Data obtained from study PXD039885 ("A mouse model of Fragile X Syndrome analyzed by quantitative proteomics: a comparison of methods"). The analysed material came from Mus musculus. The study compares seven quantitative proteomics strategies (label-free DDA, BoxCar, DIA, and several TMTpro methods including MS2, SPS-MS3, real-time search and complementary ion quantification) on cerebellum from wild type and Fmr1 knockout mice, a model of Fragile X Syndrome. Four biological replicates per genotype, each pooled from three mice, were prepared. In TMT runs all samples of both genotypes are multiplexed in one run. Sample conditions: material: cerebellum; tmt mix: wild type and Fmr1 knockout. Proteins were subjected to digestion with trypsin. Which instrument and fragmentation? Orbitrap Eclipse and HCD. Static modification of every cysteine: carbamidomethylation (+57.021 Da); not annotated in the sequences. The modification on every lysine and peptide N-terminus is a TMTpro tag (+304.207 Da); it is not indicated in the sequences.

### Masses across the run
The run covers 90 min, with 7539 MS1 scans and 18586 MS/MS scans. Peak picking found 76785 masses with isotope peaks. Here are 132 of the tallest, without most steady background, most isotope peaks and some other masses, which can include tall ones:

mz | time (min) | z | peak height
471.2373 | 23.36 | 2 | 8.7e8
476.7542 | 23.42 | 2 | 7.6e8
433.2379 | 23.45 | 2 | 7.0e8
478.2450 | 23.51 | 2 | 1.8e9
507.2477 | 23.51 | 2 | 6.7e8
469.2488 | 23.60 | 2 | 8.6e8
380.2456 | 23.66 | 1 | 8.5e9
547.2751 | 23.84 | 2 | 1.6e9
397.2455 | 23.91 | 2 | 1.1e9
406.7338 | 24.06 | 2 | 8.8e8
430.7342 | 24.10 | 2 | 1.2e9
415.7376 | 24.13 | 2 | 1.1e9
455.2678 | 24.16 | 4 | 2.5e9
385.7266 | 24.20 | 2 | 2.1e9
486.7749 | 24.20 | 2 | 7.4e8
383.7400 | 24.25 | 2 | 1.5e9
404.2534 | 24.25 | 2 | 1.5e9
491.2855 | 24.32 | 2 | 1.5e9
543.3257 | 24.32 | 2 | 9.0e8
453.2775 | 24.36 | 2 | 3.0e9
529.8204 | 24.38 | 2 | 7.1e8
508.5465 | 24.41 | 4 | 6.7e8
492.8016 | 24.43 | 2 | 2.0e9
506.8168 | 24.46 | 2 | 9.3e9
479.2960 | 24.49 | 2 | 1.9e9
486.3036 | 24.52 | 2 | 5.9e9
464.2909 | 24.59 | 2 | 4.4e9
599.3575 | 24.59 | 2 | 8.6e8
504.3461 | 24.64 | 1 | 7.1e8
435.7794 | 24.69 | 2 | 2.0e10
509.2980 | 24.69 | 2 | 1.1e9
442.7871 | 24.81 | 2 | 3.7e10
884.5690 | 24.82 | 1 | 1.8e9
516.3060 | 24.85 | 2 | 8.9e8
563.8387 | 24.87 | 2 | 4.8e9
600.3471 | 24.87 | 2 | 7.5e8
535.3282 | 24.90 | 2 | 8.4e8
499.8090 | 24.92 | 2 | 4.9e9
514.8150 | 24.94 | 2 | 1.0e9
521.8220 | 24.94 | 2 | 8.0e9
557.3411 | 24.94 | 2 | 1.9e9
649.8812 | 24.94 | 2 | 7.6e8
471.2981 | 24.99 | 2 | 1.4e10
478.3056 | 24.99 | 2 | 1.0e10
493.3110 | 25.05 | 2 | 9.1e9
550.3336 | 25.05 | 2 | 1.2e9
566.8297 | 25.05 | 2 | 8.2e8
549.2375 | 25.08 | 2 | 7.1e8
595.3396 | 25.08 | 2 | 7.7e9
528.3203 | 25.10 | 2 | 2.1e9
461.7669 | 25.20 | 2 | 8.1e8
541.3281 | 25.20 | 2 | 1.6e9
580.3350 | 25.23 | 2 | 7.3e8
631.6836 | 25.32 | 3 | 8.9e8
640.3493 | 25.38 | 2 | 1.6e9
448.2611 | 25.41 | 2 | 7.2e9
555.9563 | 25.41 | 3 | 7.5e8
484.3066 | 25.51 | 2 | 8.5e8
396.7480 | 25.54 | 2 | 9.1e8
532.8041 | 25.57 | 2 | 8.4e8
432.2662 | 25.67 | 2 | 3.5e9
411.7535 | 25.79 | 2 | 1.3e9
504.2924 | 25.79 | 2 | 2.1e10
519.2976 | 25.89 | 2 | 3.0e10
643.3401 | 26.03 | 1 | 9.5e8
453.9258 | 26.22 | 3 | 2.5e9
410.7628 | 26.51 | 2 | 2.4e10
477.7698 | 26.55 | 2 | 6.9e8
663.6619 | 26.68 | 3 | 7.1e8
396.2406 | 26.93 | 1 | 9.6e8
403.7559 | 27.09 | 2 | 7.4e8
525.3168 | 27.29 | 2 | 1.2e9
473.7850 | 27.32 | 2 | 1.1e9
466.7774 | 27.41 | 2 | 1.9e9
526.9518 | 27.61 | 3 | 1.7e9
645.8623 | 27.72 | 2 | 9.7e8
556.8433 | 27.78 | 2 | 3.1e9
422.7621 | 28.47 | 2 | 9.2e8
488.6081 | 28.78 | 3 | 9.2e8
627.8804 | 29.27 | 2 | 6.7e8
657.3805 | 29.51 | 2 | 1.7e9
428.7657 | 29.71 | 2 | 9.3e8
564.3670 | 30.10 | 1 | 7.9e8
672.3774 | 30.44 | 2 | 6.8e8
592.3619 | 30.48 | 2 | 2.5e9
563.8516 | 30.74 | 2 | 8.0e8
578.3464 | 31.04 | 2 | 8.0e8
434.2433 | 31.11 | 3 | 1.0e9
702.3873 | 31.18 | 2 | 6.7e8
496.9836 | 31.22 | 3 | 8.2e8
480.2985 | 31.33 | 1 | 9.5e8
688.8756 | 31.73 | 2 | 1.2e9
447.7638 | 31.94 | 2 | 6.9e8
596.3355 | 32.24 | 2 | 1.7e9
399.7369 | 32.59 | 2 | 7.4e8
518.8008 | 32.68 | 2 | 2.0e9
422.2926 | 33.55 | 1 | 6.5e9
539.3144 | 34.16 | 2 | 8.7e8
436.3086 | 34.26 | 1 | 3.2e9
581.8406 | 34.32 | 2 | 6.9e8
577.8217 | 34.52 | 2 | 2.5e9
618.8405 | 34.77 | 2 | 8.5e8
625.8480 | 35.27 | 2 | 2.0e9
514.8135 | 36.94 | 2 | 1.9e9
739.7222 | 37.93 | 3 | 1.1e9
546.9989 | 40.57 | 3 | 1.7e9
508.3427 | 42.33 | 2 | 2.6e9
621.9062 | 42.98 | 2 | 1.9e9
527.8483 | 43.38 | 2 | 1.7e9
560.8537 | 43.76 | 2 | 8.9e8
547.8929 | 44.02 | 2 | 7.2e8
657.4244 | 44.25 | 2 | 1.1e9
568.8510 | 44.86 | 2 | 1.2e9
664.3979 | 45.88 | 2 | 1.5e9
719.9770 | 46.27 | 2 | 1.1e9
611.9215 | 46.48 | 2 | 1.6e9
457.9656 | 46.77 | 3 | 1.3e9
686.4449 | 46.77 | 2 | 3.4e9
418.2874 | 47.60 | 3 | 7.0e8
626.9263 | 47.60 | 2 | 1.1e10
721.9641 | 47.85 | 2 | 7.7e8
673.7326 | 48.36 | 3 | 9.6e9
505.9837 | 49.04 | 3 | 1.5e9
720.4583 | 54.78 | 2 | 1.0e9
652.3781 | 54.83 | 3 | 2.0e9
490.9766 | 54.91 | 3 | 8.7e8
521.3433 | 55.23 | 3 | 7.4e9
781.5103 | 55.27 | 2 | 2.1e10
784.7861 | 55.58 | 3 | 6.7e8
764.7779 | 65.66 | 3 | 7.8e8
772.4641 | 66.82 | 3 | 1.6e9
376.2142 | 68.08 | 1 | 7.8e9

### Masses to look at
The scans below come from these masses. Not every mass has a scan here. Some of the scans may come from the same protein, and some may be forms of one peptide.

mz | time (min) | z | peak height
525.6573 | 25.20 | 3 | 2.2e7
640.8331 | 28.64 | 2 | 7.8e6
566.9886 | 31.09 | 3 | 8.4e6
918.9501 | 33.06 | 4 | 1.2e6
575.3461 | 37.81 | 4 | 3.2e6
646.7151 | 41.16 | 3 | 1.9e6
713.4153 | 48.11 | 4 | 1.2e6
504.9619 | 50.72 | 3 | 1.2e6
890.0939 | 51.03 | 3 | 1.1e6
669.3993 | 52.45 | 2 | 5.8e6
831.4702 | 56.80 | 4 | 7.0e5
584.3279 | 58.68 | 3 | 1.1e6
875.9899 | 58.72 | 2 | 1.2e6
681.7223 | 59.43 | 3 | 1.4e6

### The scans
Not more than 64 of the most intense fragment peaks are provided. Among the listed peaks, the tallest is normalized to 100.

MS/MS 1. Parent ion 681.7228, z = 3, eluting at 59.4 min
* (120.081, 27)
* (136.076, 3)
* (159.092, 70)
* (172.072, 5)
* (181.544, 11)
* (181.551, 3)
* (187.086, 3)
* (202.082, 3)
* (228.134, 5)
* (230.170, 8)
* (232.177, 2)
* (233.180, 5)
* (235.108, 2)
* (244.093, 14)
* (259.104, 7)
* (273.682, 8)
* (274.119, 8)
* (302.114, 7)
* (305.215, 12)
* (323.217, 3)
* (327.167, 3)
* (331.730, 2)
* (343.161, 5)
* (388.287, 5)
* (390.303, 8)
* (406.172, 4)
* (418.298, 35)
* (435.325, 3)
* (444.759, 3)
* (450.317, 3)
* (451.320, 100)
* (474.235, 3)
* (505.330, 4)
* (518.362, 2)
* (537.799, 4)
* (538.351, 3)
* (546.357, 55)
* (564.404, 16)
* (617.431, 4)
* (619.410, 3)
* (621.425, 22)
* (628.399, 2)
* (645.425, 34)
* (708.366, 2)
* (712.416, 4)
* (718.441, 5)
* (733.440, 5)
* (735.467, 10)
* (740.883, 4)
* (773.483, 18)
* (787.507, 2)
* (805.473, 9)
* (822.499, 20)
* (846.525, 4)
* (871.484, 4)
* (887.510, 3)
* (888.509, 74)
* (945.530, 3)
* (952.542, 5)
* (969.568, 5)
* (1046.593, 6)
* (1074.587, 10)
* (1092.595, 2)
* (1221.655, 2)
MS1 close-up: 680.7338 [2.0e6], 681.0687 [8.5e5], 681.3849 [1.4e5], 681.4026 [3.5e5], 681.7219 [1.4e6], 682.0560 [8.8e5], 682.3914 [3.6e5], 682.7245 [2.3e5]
Peptide: IQVQDWFSNGIK
Confidence in the match: very high
Protein: E3 ubiquitin-protein ligase MYCBP2 (Mycbp2, Q7TPH6)
Peak labels:
* (120.081, 27) [immonium F]
* (136.076, 3) [unassigned]
* (159.092, 70) [immonium W]
* (172.072, 5) [internal-NG]
* (181.544, 11) [unassigned]
* (181.551, 3) [unassigned]
* (187.086, 3) [unassigned]
* (202.082, 3) [internal-SN]
* (228.134, 5) [internal-QV]
* (230.170, 8) [unassigned]
* (232.177, 2) [unassigned]
* (233.180, 5) [unassigned]
* (235.108, 2) [internal-FS]
* (244.093, 14) [internal-QD]
* (259.104, 7) [internal-SNG]
* (273.682, 8) [unassigned]
* (274.119, 8) [internal-DW-CO]
* (302.114, 7) [internal-DW]
* (305.215, 12) [intact tag]
* (323.217, 3) [unassigned]
* (327.167, 3) [unassigned]
* (331.730, 2) [unassigned]
* (343.161, 5) [internal-VQD]
* (388.287, 5) [unassigned]
* (390.303, 8) [a1]
* (406.172, 4) [internal-FSNG]
* (418.298, 35) [b1]
* (435.325, 3) [unassigned]
* (444.759, 3) [unassigned]
* (450.317, 3) [unassigned]
* (451.320, 100) [y1]
* (474.235, 3) [unassigned]
* (505.330, 4) [unassigned]
* (518.362, 2) [a2]
* (537.799, 4) [unassigned]
* (538.351, 3) [unassigned]
* (546.357, 55) [b2]
* (564.404, 16) [y2]
* (617.431, 4) [a3]
* (619.410, 3) [unassigned]
* (621.425, 22) [y3]
* (628.399, 2) [b3-NH3]
* (645.425, 34) [b3]
* (708.366, 2) [unassigned]
* (712.416, 4) [unassigned]
* (718.441, 5) [y4-NH3]
* (733.440, 5) [unassigned]
* (735.467, 10) [y4]
* (740.883, 4) [unassigned]
* (773.483, 18) [b4]
* (787.507, 2) [unassigned]
* (805.473, 9) [y5-NH3]
* (822.499, 20) [y5]
* (846.525, 4) [unassigned]
* (871.484, 4) [b5-NH3]
* (887.510, 3) [unassigned]
* (888.509, 74) [b5]
* (945.530, 3) [unassigned]
* (952.542, 5) [y6-NH3]
* (969.568, 5) [y6]
* (1046.593, 6) [a6]
* (1074.587, 10) [b6]
* (1092.595, 2) [unassigned]
* (1221.655, 2) [b7]

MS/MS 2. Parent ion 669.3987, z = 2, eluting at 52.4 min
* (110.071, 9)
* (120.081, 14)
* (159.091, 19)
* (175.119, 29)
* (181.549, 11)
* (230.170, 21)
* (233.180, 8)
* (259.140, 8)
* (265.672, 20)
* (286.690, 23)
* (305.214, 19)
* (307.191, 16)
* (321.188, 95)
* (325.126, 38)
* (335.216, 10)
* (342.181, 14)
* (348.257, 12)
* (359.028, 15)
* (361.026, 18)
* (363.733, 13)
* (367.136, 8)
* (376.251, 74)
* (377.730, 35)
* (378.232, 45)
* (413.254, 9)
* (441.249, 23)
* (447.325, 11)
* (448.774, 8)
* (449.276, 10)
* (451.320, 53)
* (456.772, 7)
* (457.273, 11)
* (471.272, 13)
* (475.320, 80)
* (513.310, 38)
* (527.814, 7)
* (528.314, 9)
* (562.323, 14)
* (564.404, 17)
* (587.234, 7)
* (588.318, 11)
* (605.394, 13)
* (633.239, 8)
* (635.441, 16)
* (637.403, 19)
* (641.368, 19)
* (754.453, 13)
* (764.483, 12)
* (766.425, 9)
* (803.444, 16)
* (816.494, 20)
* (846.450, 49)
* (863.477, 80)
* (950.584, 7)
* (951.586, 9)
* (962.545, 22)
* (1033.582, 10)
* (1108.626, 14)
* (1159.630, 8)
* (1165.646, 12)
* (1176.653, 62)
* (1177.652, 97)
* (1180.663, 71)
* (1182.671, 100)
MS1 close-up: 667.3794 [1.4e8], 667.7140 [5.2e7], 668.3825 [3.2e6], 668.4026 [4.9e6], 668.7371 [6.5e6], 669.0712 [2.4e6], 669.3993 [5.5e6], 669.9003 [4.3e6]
Peptide: AVPPFVFTR
Confidence in the match: very high
Protein: Tumor suppressor candidate 2 (Tusc2, Q9WVF8)
Peak labels:
* (110.071, 9) [unassigned]
* (120.081, 14) [immonium F]
* (159.091, 19) [unassigned]
* (175.119, 29) [y1]
* (181.549, 11) [unassigned]
* (230.170, 21) [unassigned]
* (233.180, 8) [unassigned]
* (259.140, 8) [y2-NH3]
* (265.672, 20) [unassigned]
* (286.690, 23) [unassigned]
* (305.214, 19) [intact tag]
* (307.191, 16) [unassigned]
* (321.188, 95) [unassigned]
* (325.126, 38) [unassigned]
* (335.216, 10) [unassigned]
* (342.181, 14) [internal-PPF]
* (348.257, 12) [a1]
* (359.028, 15) [unassigned]
* (361.026, 18) [unassigned]
* (363.733, 13) [unassigned]
* (367.136, 8) [unassigned]
* (376.251, 74) [b1]
* (377.730, 35) [unassigned]
* (378.232, 45) [unassigned]
* (413.254, 9) [unassigned]
* (441.249, 23) [internal-VPPF]
* (447.325, 11) [a2]
* (448.774, 8) [unassigned]
* (449.276, 10) [unassigned]
* (451.320, 53) [unassigned]
* (456.772, 7) [unassigned]
* (457.273, 11) [unassigned]
* (471.272, 13) [unassigned]
* (475.320, 80) [b2]
* (513.310, 38) [unassigned]
* (527.814, 7) [unassigned]
* (528.314, 9) [unassigned]
* (562.323, 14) [unassigned]
* (564.404, 17) [unassigned]
* (587.234, 7) [unassigned]
* (588.318, 11) [internal-PPFVF]
* (605.394, 13) [unassigned]
* (633.239, 8) [unassigned]
* (635.441, 16) [unassigned]
* (637.403, 19) [unassigned]
* (641.368, 19) [unassigned]
* (754.453, 13) [unassigned]
* (764.483, 12) [unassigned]
* (766.425, 9) [y6]
* (803.444, 16) [unassigned]
* (816.494, 20) [b5]
* (846.450, 49) [y7-NH3]
* (863.477, 80) [y7]
* (950.584, 7) [unassigned]
* (951.586, 9) [unassigned]
* (962.545, 22) [y8]
* (1033.582, 10) [unassigned]
* (1108.626, 14) [unassigned]
* (1159.630, 8) [unassigned]
* (1165.646, 12) [unassigned]
* (1176.653, 62) [unassigned]
* (1177.652, 97) [unassigned]
* (1180.663, 71) [unassigned]
* (1182.671, 100) [unassigned]
Looks chimeric with: AHQLWLSVEALK (3+, m/z 668.40): y1 451.320, b2 513.310, y2 564.404, y3 635.441, b3 641.368, b4 754.453, y4 764.483, y6 950.584

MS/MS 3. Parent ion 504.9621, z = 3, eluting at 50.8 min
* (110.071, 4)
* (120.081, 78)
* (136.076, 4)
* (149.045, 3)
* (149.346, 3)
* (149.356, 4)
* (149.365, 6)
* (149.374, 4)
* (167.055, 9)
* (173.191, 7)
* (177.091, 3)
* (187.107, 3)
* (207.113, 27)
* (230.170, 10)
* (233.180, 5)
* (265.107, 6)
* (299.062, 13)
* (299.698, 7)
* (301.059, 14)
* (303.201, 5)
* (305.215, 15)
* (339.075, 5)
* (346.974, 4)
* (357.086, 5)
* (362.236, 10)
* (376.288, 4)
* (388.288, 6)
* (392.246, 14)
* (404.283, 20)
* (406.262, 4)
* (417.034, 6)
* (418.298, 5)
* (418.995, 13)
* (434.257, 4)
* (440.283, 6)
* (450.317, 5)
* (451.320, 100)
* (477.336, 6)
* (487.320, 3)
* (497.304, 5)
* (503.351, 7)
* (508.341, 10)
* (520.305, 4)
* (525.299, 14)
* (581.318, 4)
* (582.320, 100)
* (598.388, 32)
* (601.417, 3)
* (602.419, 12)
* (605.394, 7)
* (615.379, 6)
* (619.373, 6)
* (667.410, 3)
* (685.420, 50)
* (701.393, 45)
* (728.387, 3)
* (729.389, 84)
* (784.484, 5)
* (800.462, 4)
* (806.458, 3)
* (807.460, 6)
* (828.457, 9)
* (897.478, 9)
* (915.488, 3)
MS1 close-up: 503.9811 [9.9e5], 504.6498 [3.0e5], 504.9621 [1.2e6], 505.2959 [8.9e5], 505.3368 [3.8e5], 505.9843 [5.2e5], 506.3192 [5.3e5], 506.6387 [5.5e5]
Peptide: GYGFVSFK
Confidence in the match: very high
Protein: RNA-binding protein 42 (Rbm42, Q91V81)
Peak labels:
* (110.071, 4) [unassigned]
* (120.081, 78) [immonium F]
* (136.076, 4) [immonium Y]
* (149.045, 3) [unassigned]
* (149.346, 3) [unassigned]
* (149.356, 4) [unassigned]
* (149.365, 6) [unassigned]
* (149.374, 4) [unassigned]
* (167.055, 9) [unassigned]
* (173.191, 7) [unassigned]
* (177.091, 3) [unassigned]
* (187.107, 3) [internal-VS]
* (207.113, 27) [unassigned]
* (230.170, 10) [unassigned]
* (233.180, 5) [unassigned]
* (265.107, 6) [unassigned]
* (299.062, 13) [unassigned]
* (299.698, 7) [y2++]
* (301.059, 14) [unassigned]
* (303.201, 5) [unassigned]
* (305.215, 15) [intact tag]
* (339.075, 5) [unassigned]
* (346.974, 4) [unassigned]
* (357.086, 5) [unassigned]
* (362.236, 10) [b1]
* (376.288, 4) [unassigned]
* (388.288, 6) [unassigned]
* (392.246, 14) [unassigned]
* (404.283, 20) [unassigned]
* (406.262, 4) [unassigned]
* (417.034, 6) [unassigned]
* (418.298, 5) [unassigned]
* (418.995, 13) [unassigned]
* (434.257, 4) [unassigned]
* (440.283, 6) [unassigned]
* (450.317, 5) [unassigned]
* (451.320, 100) [y1]
* (477.336, 6) [unassigned]
* (487.320, 3) [unassigned]
* (497.304, 5) [a2]
* (503.351, 7) [unassigned]
* (508.341, 10) [unassigned]
* (520.305, 4) [unassigned]
* (525.299, 14) [b2]
* (581.318, 4) [unassigned]
* (582.320, 100) [b3]
* (598.388, 32) [y2]
* (601.417, 3) [unassigned]
* (602.419, 12) [unassigned]
* (605.394, 7) [unassigned]
* (615.379, 6) [unassigned]
* (619.373, 6) [unassigned]
* (667.410, 3) [y3-H2O]
* (685.420, 50) [y3]
* (701.393, 45) [a4]
* (728.387, 3) [unassigned]
* (729.389, 84) [b4]
* (784.484, 5) [y4]
* (800.462, 4) [a5]
* (806.458, 3) [unassigned]
* (807.460, 6) [unassigned]
* (828.457, 9) [b5]
* (897.478, 9) [b6-H2O]
* (915.488, 3) [b6]

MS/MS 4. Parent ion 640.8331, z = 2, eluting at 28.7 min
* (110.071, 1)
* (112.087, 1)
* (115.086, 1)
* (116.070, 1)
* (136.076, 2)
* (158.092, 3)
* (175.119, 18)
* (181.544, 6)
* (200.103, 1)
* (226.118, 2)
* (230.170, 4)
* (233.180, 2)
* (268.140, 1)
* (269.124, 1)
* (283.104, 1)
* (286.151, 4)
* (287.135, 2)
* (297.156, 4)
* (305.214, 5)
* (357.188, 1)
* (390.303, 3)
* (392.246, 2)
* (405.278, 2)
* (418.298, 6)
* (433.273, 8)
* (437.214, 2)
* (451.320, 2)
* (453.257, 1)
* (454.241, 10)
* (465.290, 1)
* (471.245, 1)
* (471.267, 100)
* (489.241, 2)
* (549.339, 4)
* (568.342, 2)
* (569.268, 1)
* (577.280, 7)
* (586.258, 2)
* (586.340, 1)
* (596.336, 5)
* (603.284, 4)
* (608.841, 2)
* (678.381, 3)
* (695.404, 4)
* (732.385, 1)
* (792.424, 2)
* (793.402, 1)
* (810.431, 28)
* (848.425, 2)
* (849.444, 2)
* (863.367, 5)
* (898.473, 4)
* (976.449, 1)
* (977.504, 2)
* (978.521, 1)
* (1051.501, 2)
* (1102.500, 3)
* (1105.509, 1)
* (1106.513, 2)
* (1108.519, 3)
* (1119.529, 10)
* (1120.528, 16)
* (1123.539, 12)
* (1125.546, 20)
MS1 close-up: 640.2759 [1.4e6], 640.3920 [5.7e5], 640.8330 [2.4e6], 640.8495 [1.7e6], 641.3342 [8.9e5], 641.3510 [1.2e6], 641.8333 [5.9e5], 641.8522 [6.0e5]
Peptide: IMENGQER
Confidence in the match: very high
Protein: DnaJ homolog subfamily B member 2 (Dnajb2, Q9QYI5)
Peak labels:
* (110.071, 1) [unassigned]
* (112.087, 1) [immonium R-NH3]
* (115.086, 1) [unassigned]
* (116.070, 1) [unassigned]
* (136.076, 2) [unassigned]
* (158.092, 3) [y1-NH3]
* (175.119, 18) [y1]
* (181.544, 6) [unassigned]
* (200.103, 1) [unassigned]
* (226.118, 2) [unassigned]
* (230.170, 4) [unassigned]
* (233.180, 2) [unassigned]
* (268.140, 1) [unassigned]
* (269.124, 1) [unassigned]
* (283.104, 1) [unassigned]
* (286.151, 4) [y2-H2O]
* (287.135, 2) [y2-NH3]
* (297.156, 4) [unassigned]
* (305.214, 5) [intact tag]
* (357.188, 1) [unassigned]
* (390.303, 3) [a1]
* (392.246, 2) [unassigned]
* (405.278, 2) [unassigned]
* (418.298, 6) [b1]
* (433.273, 8) [unassigned]
* (437.214, 2) [unassigned]
* (451.320, 2) [unassigned]
* (453.257, 1) [unassigned]
* (454.241, 10) [unassigned]
* (465.290, 1) [unassigned]
* (471.245, 1) [unassigned]
* (471.267, 100) [unassigned]
* (489.241, 2) [y4]
* (549.339, 4) [b2]
* (568.342, 2) [unassigned]
* (569.268, 1) [unassigned]
* (577.280, 7) [unassigned]
* (586.258, 2) [y5-NH3]
* (586.340, 1) [unassigned]
* (596.336, 5) [unassigned]
* (603.284, 4) [y5]
* (608.841, 2) [unassigned]
* (678.381, 3) [b3]
* (695.404, 4) [unassigned]
* (732.385, 1) [unassigned]
* (792.424, 2) [b4]
* (793.402, 1) [unassigned]
* (810.431, 28) [unassigned]
* (848.425, 2) [unassigned]
* (849.444, 2) [b5]
* (863.367, 5) [y7]
* (898.473, 4) [unassigned]
* (976.449, 1) [unassigned]
* (977.504, 2) [b6]
* (978.521, 1) [unassigned]
* (1051.501, 2) [unassigned]
* (1102.500, 3) [unassigned]
* (1105.509, 1) [unassigned]
* (1106.513, 2) [unassigned]
* (1108.519, 3) [unassigned]
* (1119.529, 10) [unassigned]
* (1120.528, 16) [unassigned]
* (1123.539, 12) [unassigned]
* (1125.546, 20) [unassigned]
Looks chimeric with: QYVDPAQR (2+, m/z 640.85): y4 471.267, b2 596.336, b3 695.404, b4 810.431, y7 848.425, b6 978.521

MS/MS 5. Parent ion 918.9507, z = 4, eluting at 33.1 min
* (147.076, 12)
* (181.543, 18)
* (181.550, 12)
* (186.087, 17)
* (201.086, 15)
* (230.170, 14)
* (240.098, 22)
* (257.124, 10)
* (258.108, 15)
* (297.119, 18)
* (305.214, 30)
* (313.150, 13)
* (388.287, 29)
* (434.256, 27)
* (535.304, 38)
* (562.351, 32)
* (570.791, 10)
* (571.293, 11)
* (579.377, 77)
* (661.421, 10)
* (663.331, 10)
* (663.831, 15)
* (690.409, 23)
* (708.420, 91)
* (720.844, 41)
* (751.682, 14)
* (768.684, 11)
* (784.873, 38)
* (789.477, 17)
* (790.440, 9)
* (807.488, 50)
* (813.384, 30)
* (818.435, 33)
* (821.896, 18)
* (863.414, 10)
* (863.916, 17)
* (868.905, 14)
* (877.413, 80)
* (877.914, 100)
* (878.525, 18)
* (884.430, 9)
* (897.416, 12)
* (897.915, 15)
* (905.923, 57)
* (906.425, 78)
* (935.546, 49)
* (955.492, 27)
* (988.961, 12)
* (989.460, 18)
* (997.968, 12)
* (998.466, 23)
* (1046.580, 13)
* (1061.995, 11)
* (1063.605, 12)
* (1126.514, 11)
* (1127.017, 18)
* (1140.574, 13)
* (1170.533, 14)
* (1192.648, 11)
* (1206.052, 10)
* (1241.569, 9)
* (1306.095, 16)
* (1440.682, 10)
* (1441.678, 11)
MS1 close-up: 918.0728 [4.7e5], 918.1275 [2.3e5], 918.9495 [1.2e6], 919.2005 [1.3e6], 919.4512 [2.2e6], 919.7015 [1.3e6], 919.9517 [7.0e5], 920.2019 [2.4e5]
Peptide: ETPWHGQGQDQGQGPSQESAAEQGAVEKQ
Confidence in the match: very high
Protein: Synaptophysin-like protein 2 (Sypl2, O89104)
Peak labels:
* (147.076, 12) [y1]
* (181.543, 18) [unassigned]
* (181.550, 12) [unassigned]
* (186.087, 17) [internal-GQ]
* (201.086, 15) [internal-AE]
* (230.170, 14) [unassigned]
* (240.098, 22) [internal-QE-H2O]
* (257.124, 10) [internal-QGA]
* (258.108, 15) [internal-QE]
* (297.119, 18) [unassigned]
* (305.214, 30) [intact tag]
* (313.150, 13) [internal-PSQ]
* (388.287, 29) [unassigned]
* (434.256, 27) [b1]
* (535.304, 38) [b2]
* (562.351, 32) [y2-NH3]
* (570.791, 10) [b7++]
* (571.293, 11) [b7++ iso1]
* (579.377, 77) [y2]
* (661.421, 10) [internal-VEK]
* (663.331, 10) [b9++]
* (663.831, 15) [b9++ iso1]
* (690.409, 23) [y3-H2O]
* (708.420, 91) [y3]
* (720.844, 41) [b10++]
* (751.682, 14) [unassigned]
* (768.684, 11) [unassigned]
* (784.873, 38) [b11++]
* (789.477, 17) [y4-H2O]
* (790.440, 9) [a4]
* (807.488, 50) [y4]
* (813.384, 30) [b12++]
* (818.435, 33) [b4]
* (821.896, 18) [unassigned]
* (863.414, 10) [unassigned]
* (863.916, 17) [unassigned]
* (868.905, 14) [b13-NH3++]
* (877.413, 80) [b13++]
* (877.914, 100) [b13++ iso1]
* (878.525, 18) [y5]
* (884.430, 9) [unassigned]
* (897.416, 12) [b14-NH3++]
* (897.915, 15) [b14-NH3++ iso1]
* (905.923, 57) [b14++]
* (906.425, 78) [b14++ iso1]
* (935.546, 49) [y6]
* (955.492, 27) [b5]
* (988.961, 12) [b16-H2O++]
* (989.460, 18) [b16-NH3++]
* (997.968, 12) [b16++]
* (998.466, 23) [b16++ iso1]
* (1046.580, 13) [y7-NH3]
* (1061.995, 11) [b17++]
* (1063.605, 12) [y7]
* (1126.514, 11) [b18++]
* (1127.017, 18) [b18++ iso1]
* (1140.574, 13) [b7]
* (1170.533, 14) [unassigned]
* (1192.648, 11) [y8]
* (1206.052, 10) [unassigned]
* (1241.569, 9) [unassigned]
* (1306.095, 16) [unassigned]
* (1440.682, 10) [b10]
* (1441.678, 11) [b10 iso1]

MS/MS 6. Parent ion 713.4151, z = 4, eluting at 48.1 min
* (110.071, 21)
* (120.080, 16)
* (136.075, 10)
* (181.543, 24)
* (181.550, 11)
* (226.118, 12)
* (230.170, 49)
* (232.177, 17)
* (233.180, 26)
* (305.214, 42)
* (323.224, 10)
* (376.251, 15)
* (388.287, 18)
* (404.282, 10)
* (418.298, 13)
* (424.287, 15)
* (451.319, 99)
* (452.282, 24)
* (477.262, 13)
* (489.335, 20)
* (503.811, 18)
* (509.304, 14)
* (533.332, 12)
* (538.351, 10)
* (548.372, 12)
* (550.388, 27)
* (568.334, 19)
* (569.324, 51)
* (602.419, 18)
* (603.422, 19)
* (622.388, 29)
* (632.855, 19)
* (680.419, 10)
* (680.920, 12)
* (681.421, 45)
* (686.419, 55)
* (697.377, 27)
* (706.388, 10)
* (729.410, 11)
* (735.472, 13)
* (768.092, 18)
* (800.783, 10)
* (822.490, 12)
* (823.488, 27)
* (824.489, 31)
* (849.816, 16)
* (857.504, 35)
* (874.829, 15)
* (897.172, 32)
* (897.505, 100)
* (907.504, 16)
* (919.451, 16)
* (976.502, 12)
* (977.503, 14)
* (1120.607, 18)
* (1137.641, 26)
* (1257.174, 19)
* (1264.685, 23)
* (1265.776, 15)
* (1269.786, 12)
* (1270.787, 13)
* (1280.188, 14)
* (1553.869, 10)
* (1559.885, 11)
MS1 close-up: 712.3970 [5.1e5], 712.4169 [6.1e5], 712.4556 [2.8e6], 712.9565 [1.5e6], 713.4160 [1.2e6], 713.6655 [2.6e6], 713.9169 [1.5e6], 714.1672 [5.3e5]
Peptide: FGIIMRDPQTEEFKVK
Confidence in the match: high
Protein: 17S U2 SnRNP complex component HTATSF1 (Htatsf1, Q8BGC0)
Peak labels:
* (110.071, 21) [unassigned]
* (120.080, 16) [immonium F]
* (136.075, 10) [unassigned]
* (181.543, 24) [unassigned]
* (181.550, 11) [unassigned]
* (226.118, 12) [unassigned]
* (230.170, 49) [unassigned]
* (232.177, 17) [unassigned]
* (233.180, 26) [unassigned]
* (305.214, 42) [intact tag]
* (323.224, 10) [unassigned]
* (376.251, 15) [unassigned]
* (388.287, 18) [unassigned]
* (404.282, 10) [unassigned]
* (418.298, 13) [unassigned]
* (424.287, 15) [a1]
* (451.319, 99) [y1]
* (452.282, 24) [b1]
* (477.262, 13) [unassigned]
* (489.335, 20) [unassigned]
* (503.811, 18) [unassigned]
* (509.304, 14) [b2]
* (533.332, 12) [unassigned]
* (538.351, 10) [unassigned]
* (548.372, 12) [unassigned]
* (550.388, 27) [y2]
* (568.334, 19) [unassigned]
* (569.324, 51) [b7++]
* (602.419, 18) [unassigned]
* (603.422, 19) [unassigned]
* (622.388, 29) [b3]
* (632.855, 19) [unassigned]
* (680.419, 10) [unassigned]
* (680.920, 12) [unassigned]
* (681.421, 45) [unassigned]
* (686.419, 55) [unassigned]
* (697.377, 27) [unassigned]
* (706.388, 10) [unassigned]
* (729.410, 11) [unassigned]
* (735.472, 13) [b4]
* (768.092, 18) [unassigned]
* (800.783, 10) [b15+++]
* (822.490, 12) [unassigned]
* (823.488, 27) [unassigned]
* (824.489, 31) [unassigned]
* (849.816, 16) [unassigned]
* (857.504, 35) [y9++]
* (874.829, 15) [unassigned]
* (897.172, 32) [unassigned]
* (897.505, 100) [unassigned]
* (907.504, 16) [unassigned]
* (919.451, 16) [unassigned]
* (976.502, 12) [unassigned]
* (977.503, 14) [unassigned]
* (1120.607, 18) [b7-NH3]
* (1137.641, 26) [b7]
* (1257.174, 19) [unassigned]
* (1264.685, 23) [unassigned]
* (1265.776, 15) [unassigned]
* (1269.786, 12) [unassigned]
* (1270.787, 13) [unassigned]
* (1280.188, 14) [unassigned]
* (1553.869, 10) [unassigned]
* (1559.885, 11) [unassigned]

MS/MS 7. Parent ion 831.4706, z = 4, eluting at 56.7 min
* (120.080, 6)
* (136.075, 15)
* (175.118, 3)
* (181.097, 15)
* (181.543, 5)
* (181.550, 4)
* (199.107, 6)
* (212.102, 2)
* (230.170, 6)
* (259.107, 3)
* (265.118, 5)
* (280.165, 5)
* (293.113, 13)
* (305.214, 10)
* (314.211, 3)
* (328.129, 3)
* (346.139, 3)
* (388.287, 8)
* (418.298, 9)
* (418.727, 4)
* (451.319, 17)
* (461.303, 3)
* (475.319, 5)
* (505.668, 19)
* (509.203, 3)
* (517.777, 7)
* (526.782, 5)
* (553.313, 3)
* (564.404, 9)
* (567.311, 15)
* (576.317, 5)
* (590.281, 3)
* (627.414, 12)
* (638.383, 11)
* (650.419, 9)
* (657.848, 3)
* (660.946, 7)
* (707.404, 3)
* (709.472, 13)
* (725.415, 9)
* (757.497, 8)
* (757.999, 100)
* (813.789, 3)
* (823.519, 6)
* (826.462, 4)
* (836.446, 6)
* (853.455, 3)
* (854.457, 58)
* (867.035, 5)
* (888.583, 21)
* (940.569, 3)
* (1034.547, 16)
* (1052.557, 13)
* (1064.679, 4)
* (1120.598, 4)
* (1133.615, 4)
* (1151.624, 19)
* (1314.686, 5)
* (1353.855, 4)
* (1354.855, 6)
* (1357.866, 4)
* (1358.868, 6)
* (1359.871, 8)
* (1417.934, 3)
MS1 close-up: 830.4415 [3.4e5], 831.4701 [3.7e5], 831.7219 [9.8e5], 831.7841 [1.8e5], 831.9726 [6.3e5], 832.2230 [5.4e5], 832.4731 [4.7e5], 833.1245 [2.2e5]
Peptide: LGYSEPTVYEFSMPPKPNIIK
Confidence in the match: very high
Protein: Neural cell adhesion molecule 2 (Ncam2, O35136)
Peak labels:
* (120.080, 6) [immonium F]
* (136.075, 15) [immonium Y]
* (175.118, 3) [unassigned]
* (181.097, 15) [internal-PT-H2O]
* (181.543, 5) [unassigned]
* (181.550, 4) [unassigned]
* (199.107, 6) [internal-PT]
* (212.102, 2) [internal-PN]
* (230.170, 6) [unassigned]
* (259.107, 3) [unassigned]
* (265.118, 5) [internal-YE-CO]
* (280.165, 5) [unassigned]
* (293.113, 13) [internal-YE]
* (305.214, 10) [intact tag]
* (314.211, 3) [unassigned]
* (328.129, 3) [unassigned]
* (346.139, 3) [unassigned]
* (388.287, 8) [unassigned]
* (418.298, 9) [b1]
* (418.727, 4) [unassigned]
* (451.319, 17) [y1]
* (461.303, 3) [unassigned]
* (475.319, 5) [b2]
* (505.668, 19) [y8+++]
* (509.203, 3) [unassigned]
* (517.777, 7) [unassigned]
* (526.782, 5) [unassigned]
* (553.313, 3) [unassigned]
* (564.404, 9) [y2]
* (567.311, 15) [unassigned]
* (576.317, 5) [unassigned]
* (590.281, 3) [internal-PTVYE]
* (627.414, 12) [internal-PPK]
* (638.383, 11) [b3]
* (650.419, 9) [unassigned]
* (657.848, 3) [unassigned]
* (660.946, 7) [y6++]
* (707.404, 3) [b4-H2O]
* (709.472, 13) [y7++]
* (725.415, 9) [b4]
* (757.497, 8) [unassigned]
* (757.999, 100) [y8++]
* (813.789, 3) [unassigned]
* (823.519, 6) [y9++]
* (826.462, 4) [a5]
* (836.446, 6) [b5-H2O]
* (853.455, 3) [unassigned]
* (854.457, 58) [b5]
* (867.035, 5) [y10++]
* (888.583, 21) [y5]
* (940.569, 3) [y11++]
* (1034.547, 16) [b7-H2O]
* (1052.557, 13) [b7]
* (1064.679, 4) [unassigned]
* (1120.598, 4) [unassigned]
* (1133.615, 4) [b8-H2O]
* (1151.624, 19) [b8]
* (1314.686, 5) [b9]
* (1353.855, 4) [unassigned]
* (1354.855, 6) [unassigned]
* (1357.866, 4) [unassigned]
* (1358.868, 6) [unassigned]
* (1359.871, 8) [unassigned]
* (1417.934, 3) [y7]

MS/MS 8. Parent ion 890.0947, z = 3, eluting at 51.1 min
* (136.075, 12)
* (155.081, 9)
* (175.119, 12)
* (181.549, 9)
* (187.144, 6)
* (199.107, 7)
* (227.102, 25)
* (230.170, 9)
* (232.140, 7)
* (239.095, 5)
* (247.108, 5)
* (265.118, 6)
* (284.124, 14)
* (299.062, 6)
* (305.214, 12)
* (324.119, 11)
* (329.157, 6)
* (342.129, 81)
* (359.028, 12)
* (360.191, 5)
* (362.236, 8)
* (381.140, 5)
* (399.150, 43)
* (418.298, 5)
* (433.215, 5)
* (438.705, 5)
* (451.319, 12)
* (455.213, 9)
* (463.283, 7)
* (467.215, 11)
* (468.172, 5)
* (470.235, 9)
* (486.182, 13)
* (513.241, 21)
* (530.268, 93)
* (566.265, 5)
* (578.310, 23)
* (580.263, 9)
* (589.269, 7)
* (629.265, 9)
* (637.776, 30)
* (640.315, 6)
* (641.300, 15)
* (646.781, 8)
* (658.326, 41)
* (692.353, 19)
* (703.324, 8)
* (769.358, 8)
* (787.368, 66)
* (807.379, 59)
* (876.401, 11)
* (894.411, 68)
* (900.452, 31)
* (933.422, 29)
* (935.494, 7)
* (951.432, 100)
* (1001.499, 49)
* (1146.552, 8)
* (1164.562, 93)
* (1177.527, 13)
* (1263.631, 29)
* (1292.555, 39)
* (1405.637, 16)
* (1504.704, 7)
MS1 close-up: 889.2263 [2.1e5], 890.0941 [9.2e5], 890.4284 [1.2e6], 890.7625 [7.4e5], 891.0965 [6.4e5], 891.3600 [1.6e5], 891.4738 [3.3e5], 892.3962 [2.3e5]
Peptide: GTDNDSGPEDLVYTIEQPSNGR
Confidence in the match: very high
Protein: Chondroitin sulfate proteoglycan 4 (Cspg4, Q8VHY0)
Peak labels:
* (136.075, 12) [immonium Y]
* (155.081, 9) [internal-GP]
* (175.119, 12) [y1]
* (181.549, 9) [unassigned]
* (187.144, 6) [unassigned]
* (199.107, 7) [internal-PE-CO]
* (227.102, 25) [internal-PE]
* (230.170, 9) [unassigned]
* (232.140, 7) [y2]
* (239.095, 5) [unassigned]
* (247.108, 5) [internal-YT-H2O]
* (265.118, 6) [internal-YT]
* (284.124, 14) [internal-GPE]
* (299.062, 6) [unassigned]
* (305.214, 12) [intact tag]
* (324.119, 11) [internal-PED-H2O]
* (329.157, 6) [y3-NH3]
* (342.129, 81) [internal-PED]
* (359.028, 12) [unassigned]
* (360.191, 5) [unassigned]
* (362.236, 8) [b1]
* (381.140, 5) [unassigned]
* (399.150, 43) [internal-GPED]
* (418.298, 5) [unassigned]
* (433.215, 5) [y4]
* (438.705, 5) [unassigned]
* (451.319, 12) [unassigned]
* (455.213, 9) [internal-PEDL]
* (463.283, 7) [b2]
* (467.215, 11) [unassigned]
* (468.172, 5) [unassigned]
* (470.235, 9) [unassigned]
* (486.182, 13) [unassigned]
* (513.241, 21) [y5-NH3]
* (530.268, 93) [y5]
* (566.265, 5) [unassigned]
* (578.310, 23) [b3]
* (580.263, 9) [unassigned]
* (589.269, 7) [unassigned]
* (629.265, 9) [unassigned]
* (637.776, 30) [unassigned]
* (640.315, 6) [y6-H2O]
* (641.300, 15) [y6-NH3]
* (646.781, 8) [unassigned]
* (658.326, 41) [y6]
* (692.353, 19) [b4]
* (703.324, 8) [unassigned]
* (769.358, 8) [y7-H2O]
* (787.368, 66) [y7]
* (807.379, 59) [b5]
* (876.401, 11) [b6-H2O]
* (894.411, 68) [b6]
* (900.452, 31) [y8]
* (933.422, 29) [b7-H2O]
* (935.494, 7) [unassigned]
* (951.432, 100) [b7]
* (1001.499, 49) [y9]
* (1146.552, 8) [y10-H2O]
* (1164.562, 93) [y10]
* (1177.527, 13) [b9]
* (1263.631, 29) [y11]
* (1292.555, 39) [b10]
* (1405.637, 16) [b11]
* (1504.704, 7) [b12]

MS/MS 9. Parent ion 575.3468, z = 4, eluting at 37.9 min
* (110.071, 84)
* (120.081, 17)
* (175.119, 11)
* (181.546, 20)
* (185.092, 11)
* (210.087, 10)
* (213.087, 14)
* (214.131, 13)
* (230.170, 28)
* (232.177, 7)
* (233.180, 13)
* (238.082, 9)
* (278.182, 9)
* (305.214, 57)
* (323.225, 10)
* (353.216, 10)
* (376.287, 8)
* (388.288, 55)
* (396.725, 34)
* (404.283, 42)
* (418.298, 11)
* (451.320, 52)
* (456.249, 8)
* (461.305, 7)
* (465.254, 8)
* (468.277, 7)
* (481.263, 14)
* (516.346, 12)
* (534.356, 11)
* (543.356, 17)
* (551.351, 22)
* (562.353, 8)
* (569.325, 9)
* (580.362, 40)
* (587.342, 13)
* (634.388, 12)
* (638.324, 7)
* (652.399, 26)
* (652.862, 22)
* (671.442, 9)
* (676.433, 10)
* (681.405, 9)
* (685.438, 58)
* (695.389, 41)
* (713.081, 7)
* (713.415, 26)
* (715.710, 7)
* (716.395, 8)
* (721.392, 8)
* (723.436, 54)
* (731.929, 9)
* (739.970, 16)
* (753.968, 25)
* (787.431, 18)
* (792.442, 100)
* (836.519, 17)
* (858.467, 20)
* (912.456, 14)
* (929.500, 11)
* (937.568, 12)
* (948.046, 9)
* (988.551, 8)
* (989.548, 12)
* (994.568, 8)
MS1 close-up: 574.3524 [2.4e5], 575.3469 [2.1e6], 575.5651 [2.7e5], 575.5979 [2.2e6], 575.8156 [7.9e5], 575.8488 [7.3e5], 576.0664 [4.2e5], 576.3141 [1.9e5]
Peptide: VFTAITKHPDEK
Confidence in the match: very high
Protein: Ceramide synthase 6 (Cers6, Q8C172)
Peak labels:
* (110.071, 84) [immonium H]
* (120.081, 17) [immonium F]
* (175.119, 11) [unassigned]
* (181.546, 20) [unassigned]
* (185.092, 11) [internal-PD-CO]
* (210.087, 10) [unassigned]
* (213.087, 14) [internal-PD]
* (214.131, 13) [unassigned]
* (230.170, 28) [unassigned]
* (232.177, 7) [unassigned]
* (233.180, 13) [unassigned]
* (238.082, 9) [unassigned]
* (278.182, 9) [unassigned]
* (305.214, 57) [intact tag]
* (323.225, 10) [unassigned]
* (353.216, 10) [unassigned]
* (376.287, 8) [a1]
* (388.288, 55) [unassigned]
* (396.725, 34) [y4++]
* (404.283, 42) [b1]
* (418.298, 11) [unassigned]
* (451.320, 52) [y1]
* (456.249, 8) [y5-H2O++]
* (461.305, 7) [unassigned]
* (465.254, 8) [y5++]
* (468.277, 7) [unassigned]
* (481.263, 14) [unassigned]
* (516.346, 12) [internal-TK-H2O]
* (534.356, 11) [internal-TK]
* (543.356, 17) [unassigned]
* (551.351, 22) [b2]
* (562.353, 8) [y2-H2O]
* (569.325, 9) [unassigned]
* (580.362, 40) [y2]
* (587.342, 13) [unassigned]
* (634.388, 12) [b3-H2O]
* (638.324, 7) [unassigned]
* (652.399, 26) [b3]
* (652.862, 22) [unassigned]
* (671.442, 9) [unassigned]
* (676.433, 10) [b7-H2O++]
* (681.405, 9) [y6++]
* (685.438, 58) [b7++]
* (695.389, 41) [y3]
* (713.081, 7) [unassigned]
* (713.415, 26) [unassigned]
* (715.710, 7) [unassigned]
* (716.395, 8) [unassigned]
* (721.392, 8) [unassigned]
* (723.436, 54) [b4]
* (731.929, 9) [y7++]
* (739.970, 16) [unassigned]
* (753.968, 25) [b8++]
* (787.431, 18) [unassigned]
* (792.442, 100) [y4]
* (836.519, 17) [b5]
* (858.467, 20) [unassigned]
* (912.456, 14) [unassigned]
* (929.500, 11) [y5]
* (937.568, 12) [b6]
* (948.046, 9) [y11++]
* (988.551, 8) [unassigned]
* (989.548, 12) [unassigned]
* (994.568, 8) [unassigned]

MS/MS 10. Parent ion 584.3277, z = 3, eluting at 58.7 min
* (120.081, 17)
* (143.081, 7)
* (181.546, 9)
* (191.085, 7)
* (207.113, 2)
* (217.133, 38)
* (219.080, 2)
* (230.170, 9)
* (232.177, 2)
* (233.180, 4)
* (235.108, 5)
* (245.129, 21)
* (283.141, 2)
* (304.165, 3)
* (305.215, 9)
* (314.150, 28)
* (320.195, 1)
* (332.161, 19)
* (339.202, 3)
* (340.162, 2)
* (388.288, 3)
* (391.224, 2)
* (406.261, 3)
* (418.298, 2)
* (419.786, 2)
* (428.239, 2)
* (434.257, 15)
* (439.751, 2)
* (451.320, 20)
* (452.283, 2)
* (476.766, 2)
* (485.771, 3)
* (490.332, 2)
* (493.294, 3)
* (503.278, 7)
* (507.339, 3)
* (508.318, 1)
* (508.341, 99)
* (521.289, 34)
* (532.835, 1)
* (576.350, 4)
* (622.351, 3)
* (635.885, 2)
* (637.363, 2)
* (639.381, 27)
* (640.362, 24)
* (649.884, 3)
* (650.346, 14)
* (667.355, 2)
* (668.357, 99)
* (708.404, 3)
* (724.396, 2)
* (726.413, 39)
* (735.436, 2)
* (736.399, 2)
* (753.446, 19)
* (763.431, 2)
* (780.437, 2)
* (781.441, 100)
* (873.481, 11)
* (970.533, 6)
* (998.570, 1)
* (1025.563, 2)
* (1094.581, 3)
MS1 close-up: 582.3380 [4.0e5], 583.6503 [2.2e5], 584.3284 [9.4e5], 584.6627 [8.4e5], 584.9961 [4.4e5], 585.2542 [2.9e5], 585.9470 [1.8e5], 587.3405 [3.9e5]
Peptide: ESFLPFSMGK
Confidence in the match: very high
Protein: unspecific monooxygenase (Cyp2j9, Q9CRQ9) (or a close relative)
Peak labels:
* (120.081, 17) [immonium F]
* (143.081, 7) [unassigned]
* (181.546, 9) [unassigned]
* (191.085, 7) [internal-SM-CO]
* (207.113, 2) [internal-SF-CO]
* (217.133, 38) [internal-PF-CO]
* (219.080, 2) [internal-SM]
* (230.170, 9) [unassigned]
* (232.177, 2) [unassigned]
* (233.180, 4) [unassigned]
* (235.108, 5) [internal-SF]
* (245.129, 21) [internal-PF]
* (283.141, 2) [unassigned]
* (304.165, 3) [unassigned]
* (305.215, 9) [intact tag]
* (314.150, 28) [internal-PFS-H2O]
* (320.195, 1) [y3++]
* (332.161, 19) [internal-PFS]
* (339.202, 3) [unassigned]
* (340.162, 2) [unassigned]
* (388.288, 3) [unassigned]
* (391.224, 2) [unassigned]
* (406.261, 3) [a1]
* (418.298, 2) [unassigned]
* (419.786, 2) [unassigned]
* (428.239, 2) [y5-H2O++]
* (434.257, 15) [b1]
* (439.751, 2) [unassigned]
* (451.320, 20) [y1]
* (452.283, 2) [unassigned]
* (476.766, 2) [y6-H2O++]
* (485.771, 3) [y6++]
* (490.332, 2) [y2-H2O]
* (493.294, 3) [a2]
* (503.278, 7) [b2-H2O]
* (507.339, 3) [unassigned]
* (508.318, 1) [unassigned]
* (508.341, 99) [y2]
* (521.289, 34) [b2]
* (532.835, 1) [unassigned]
* (576.350, 4) [unassigned]
* (622.351, 3) [y3-NH3]
* (635.885, 2) [unassigned]
* (637.363, 2) [unassigned]
* (639.381, 27) [y3]
* (640.362, 24) [a3]
* (649.884, 3) [unassigned]
* (650.346, 14) [b3-H2O]
* (667.355, 2) [unassigned]
* (668.357, 99) [b3]
* (708.404, 3) [y4-H2O]
* (724.396, 2) [unassigned]
* (726.413, 39) [y4]
* (735.436, 2) [unassigned]
* (736.399, 2) [unassigned]
* (753.446, 19) [a4]
* (763.431, 2) [b4-H2O]
* (780.437, 2) [unassigned]
* (781.441, 100) [b4]
* (873.481, 11) [y5]
* (970.533, 6) [y6]
* (998.570, 1) [unassigned]
* (1025.563, 2) [b6]
* (1094.581, 3) [b7-H2O]

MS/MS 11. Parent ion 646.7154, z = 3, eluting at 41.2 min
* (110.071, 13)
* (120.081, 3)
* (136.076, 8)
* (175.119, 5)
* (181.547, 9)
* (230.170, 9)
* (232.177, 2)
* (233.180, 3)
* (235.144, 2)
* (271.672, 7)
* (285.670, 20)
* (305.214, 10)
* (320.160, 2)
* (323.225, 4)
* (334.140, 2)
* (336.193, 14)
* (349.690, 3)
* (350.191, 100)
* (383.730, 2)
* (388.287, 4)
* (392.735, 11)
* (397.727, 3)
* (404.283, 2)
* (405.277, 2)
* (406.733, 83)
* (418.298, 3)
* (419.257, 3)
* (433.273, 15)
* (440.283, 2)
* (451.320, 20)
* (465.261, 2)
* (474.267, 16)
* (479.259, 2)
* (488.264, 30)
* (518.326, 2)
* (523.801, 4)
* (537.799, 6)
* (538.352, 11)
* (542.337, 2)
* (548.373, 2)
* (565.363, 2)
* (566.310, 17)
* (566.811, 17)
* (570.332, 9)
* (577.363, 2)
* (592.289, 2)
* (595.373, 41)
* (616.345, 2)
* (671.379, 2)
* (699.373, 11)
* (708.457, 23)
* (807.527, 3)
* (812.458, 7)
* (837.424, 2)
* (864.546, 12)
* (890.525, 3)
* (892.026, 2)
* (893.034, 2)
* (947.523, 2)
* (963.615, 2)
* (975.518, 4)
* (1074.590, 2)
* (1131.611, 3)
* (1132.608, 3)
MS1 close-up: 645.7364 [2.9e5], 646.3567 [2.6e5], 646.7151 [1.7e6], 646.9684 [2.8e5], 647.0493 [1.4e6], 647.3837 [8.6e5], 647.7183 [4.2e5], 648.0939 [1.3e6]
Peptide: QHELYVGVLGSK
Confidence in the match: very high
Protein: N(G),N(G)-dimethylarginine dimethylaminohydrolase 1 (Ddah1, Q9CWS0)
Peak labels:
* (110.071, 13) [immonium H]
* (120.081, 3) [unassigned]
* (136.076, 8) [immonium Y]
* (175.119, 5) [unassigned]
* (181.547, 9) [unassigned]
* (230.170, 9) [unassigned]
* (232.177, 2) [unassigned]
* (233.180, 3) [unassigned]
* (235.144, 2) [unassigned]
* (271.672, 7) [unassigned]
* (285.670, 20) [b2++]
* (305.214, 10) [intact tag]
* (320.160, 2) [internal-YVG]
* (323.225, 4) [unassigned]
* (334.140, 2) [unassigned]
* (336.193, 14) [unassigned]
* (349.690, 3) [unassigned]
* (350.191, 100) [b3++]
* (383.730, 2) [unassigned]
* (388.287, 4) [unassigned]
* (392.735, 11) [unassigned]
* (397.727, 3) [b4-H2O++]
* (404.283, 2) [unassigned]
* (405.277, 2) [a1]
* (406.733, 83) [b4++]
* (418.298, 3) [unassigned]
* (419.257, 3) [unassigned]
* (433.273, 15) [b1]
* (440.283, 2) [unassigned]
* (451.320, 20) [y1]
* (465.261, 2) [unassigned]
* (474.267, 16) [unassigned]
* (479.259, 2) [b5-H2O++]
* (488.264, 30) [b5++]
* (518.326, 2) [unassigned]
* (523.801, 4) [unassigned]
* (537.799, 6) [b6++]
* (538.352, 11) [y2]
* (542.337, 2) [a2]
* (548.373, 2) [unassigned]
* (565.363, 2) [unassigned]
* (566.310, 17) [b7++]
* (566.811, 17) [b7++ iso1]
* (570.332, 9) [b2]
* (577.363, 2) [y3-H2O]
* (592.289, 2) [unassigned]
* (595.373, 41) [y3]
* (616.345, 2) [unassigned]
* (671.379, 2) [a3]
* (699.373, 11) [b3]
* (708.457, 23) [y4]
* (807.527, 3) [y5]
* (812.458, 7) [b4]
* (837.424, 2) [unassigned]
* (864.546, 12) [y6]
* (890.525, 3) [unassigned]
* (892.026, 2) [unassigned]
* (893.034, 2) [unassigned]
* (947.523, 2) [a5]
* (963.615, 2) [y7]
* (975.518, 4) [b5]
* (1074.590, 2) [b6]
* (1131.611, 3) [b7]
* (1132.608, 3) [b7 iso1]

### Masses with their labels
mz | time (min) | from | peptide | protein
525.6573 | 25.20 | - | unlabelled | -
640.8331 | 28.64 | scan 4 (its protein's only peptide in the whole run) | IMENGQER | Dnajb2 (rests on one peptide)
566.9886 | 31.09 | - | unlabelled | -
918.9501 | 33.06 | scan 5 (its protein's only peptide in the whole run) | ETPWHGQGQDQGQGPSQESAAEQGAVEKQ | Sypl2 (rests on one peptide)
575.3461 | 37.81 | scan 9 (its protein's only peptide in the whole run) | VFTAITKHPDEK | Cers6 (rests on one peptide)
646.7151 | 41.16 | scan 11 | QHELYVGVLGSK | Ddah1
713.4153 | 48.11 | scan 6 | FGIIMRDPQTEEFKVK | Htatsf1
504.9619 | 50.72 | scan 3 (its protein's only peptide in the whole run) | GYGFVSFK | Rbm42 (rests on one peptide)
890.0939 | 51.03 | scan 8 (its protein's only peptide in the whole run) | GTDNDSGPEDLVYTIEQPSNGR | Cspg4 (rests on one peptide)
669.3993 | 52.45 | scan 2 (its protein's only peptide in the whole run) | AVPPFVFTR | Tusc2 (rests on one peptide)
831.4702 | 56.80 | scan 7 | LGYSEPTVYEFSMPPKPNIIK | Ncam2
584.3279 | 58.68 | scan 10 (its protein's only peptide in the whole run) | ESFLPFSMGK | Cyp2j9 (or a close relative) (rests on one peptide)
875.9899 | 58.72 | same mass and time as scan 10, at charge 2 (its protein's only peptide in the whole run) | ESFLPFSMGK | Cyp2j9 (or a close relative) (rests on one peptide)
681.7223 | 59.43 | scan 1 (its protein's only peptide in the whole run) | IQVQDWFSNGIK | Mycbp2 (rests on one peptide)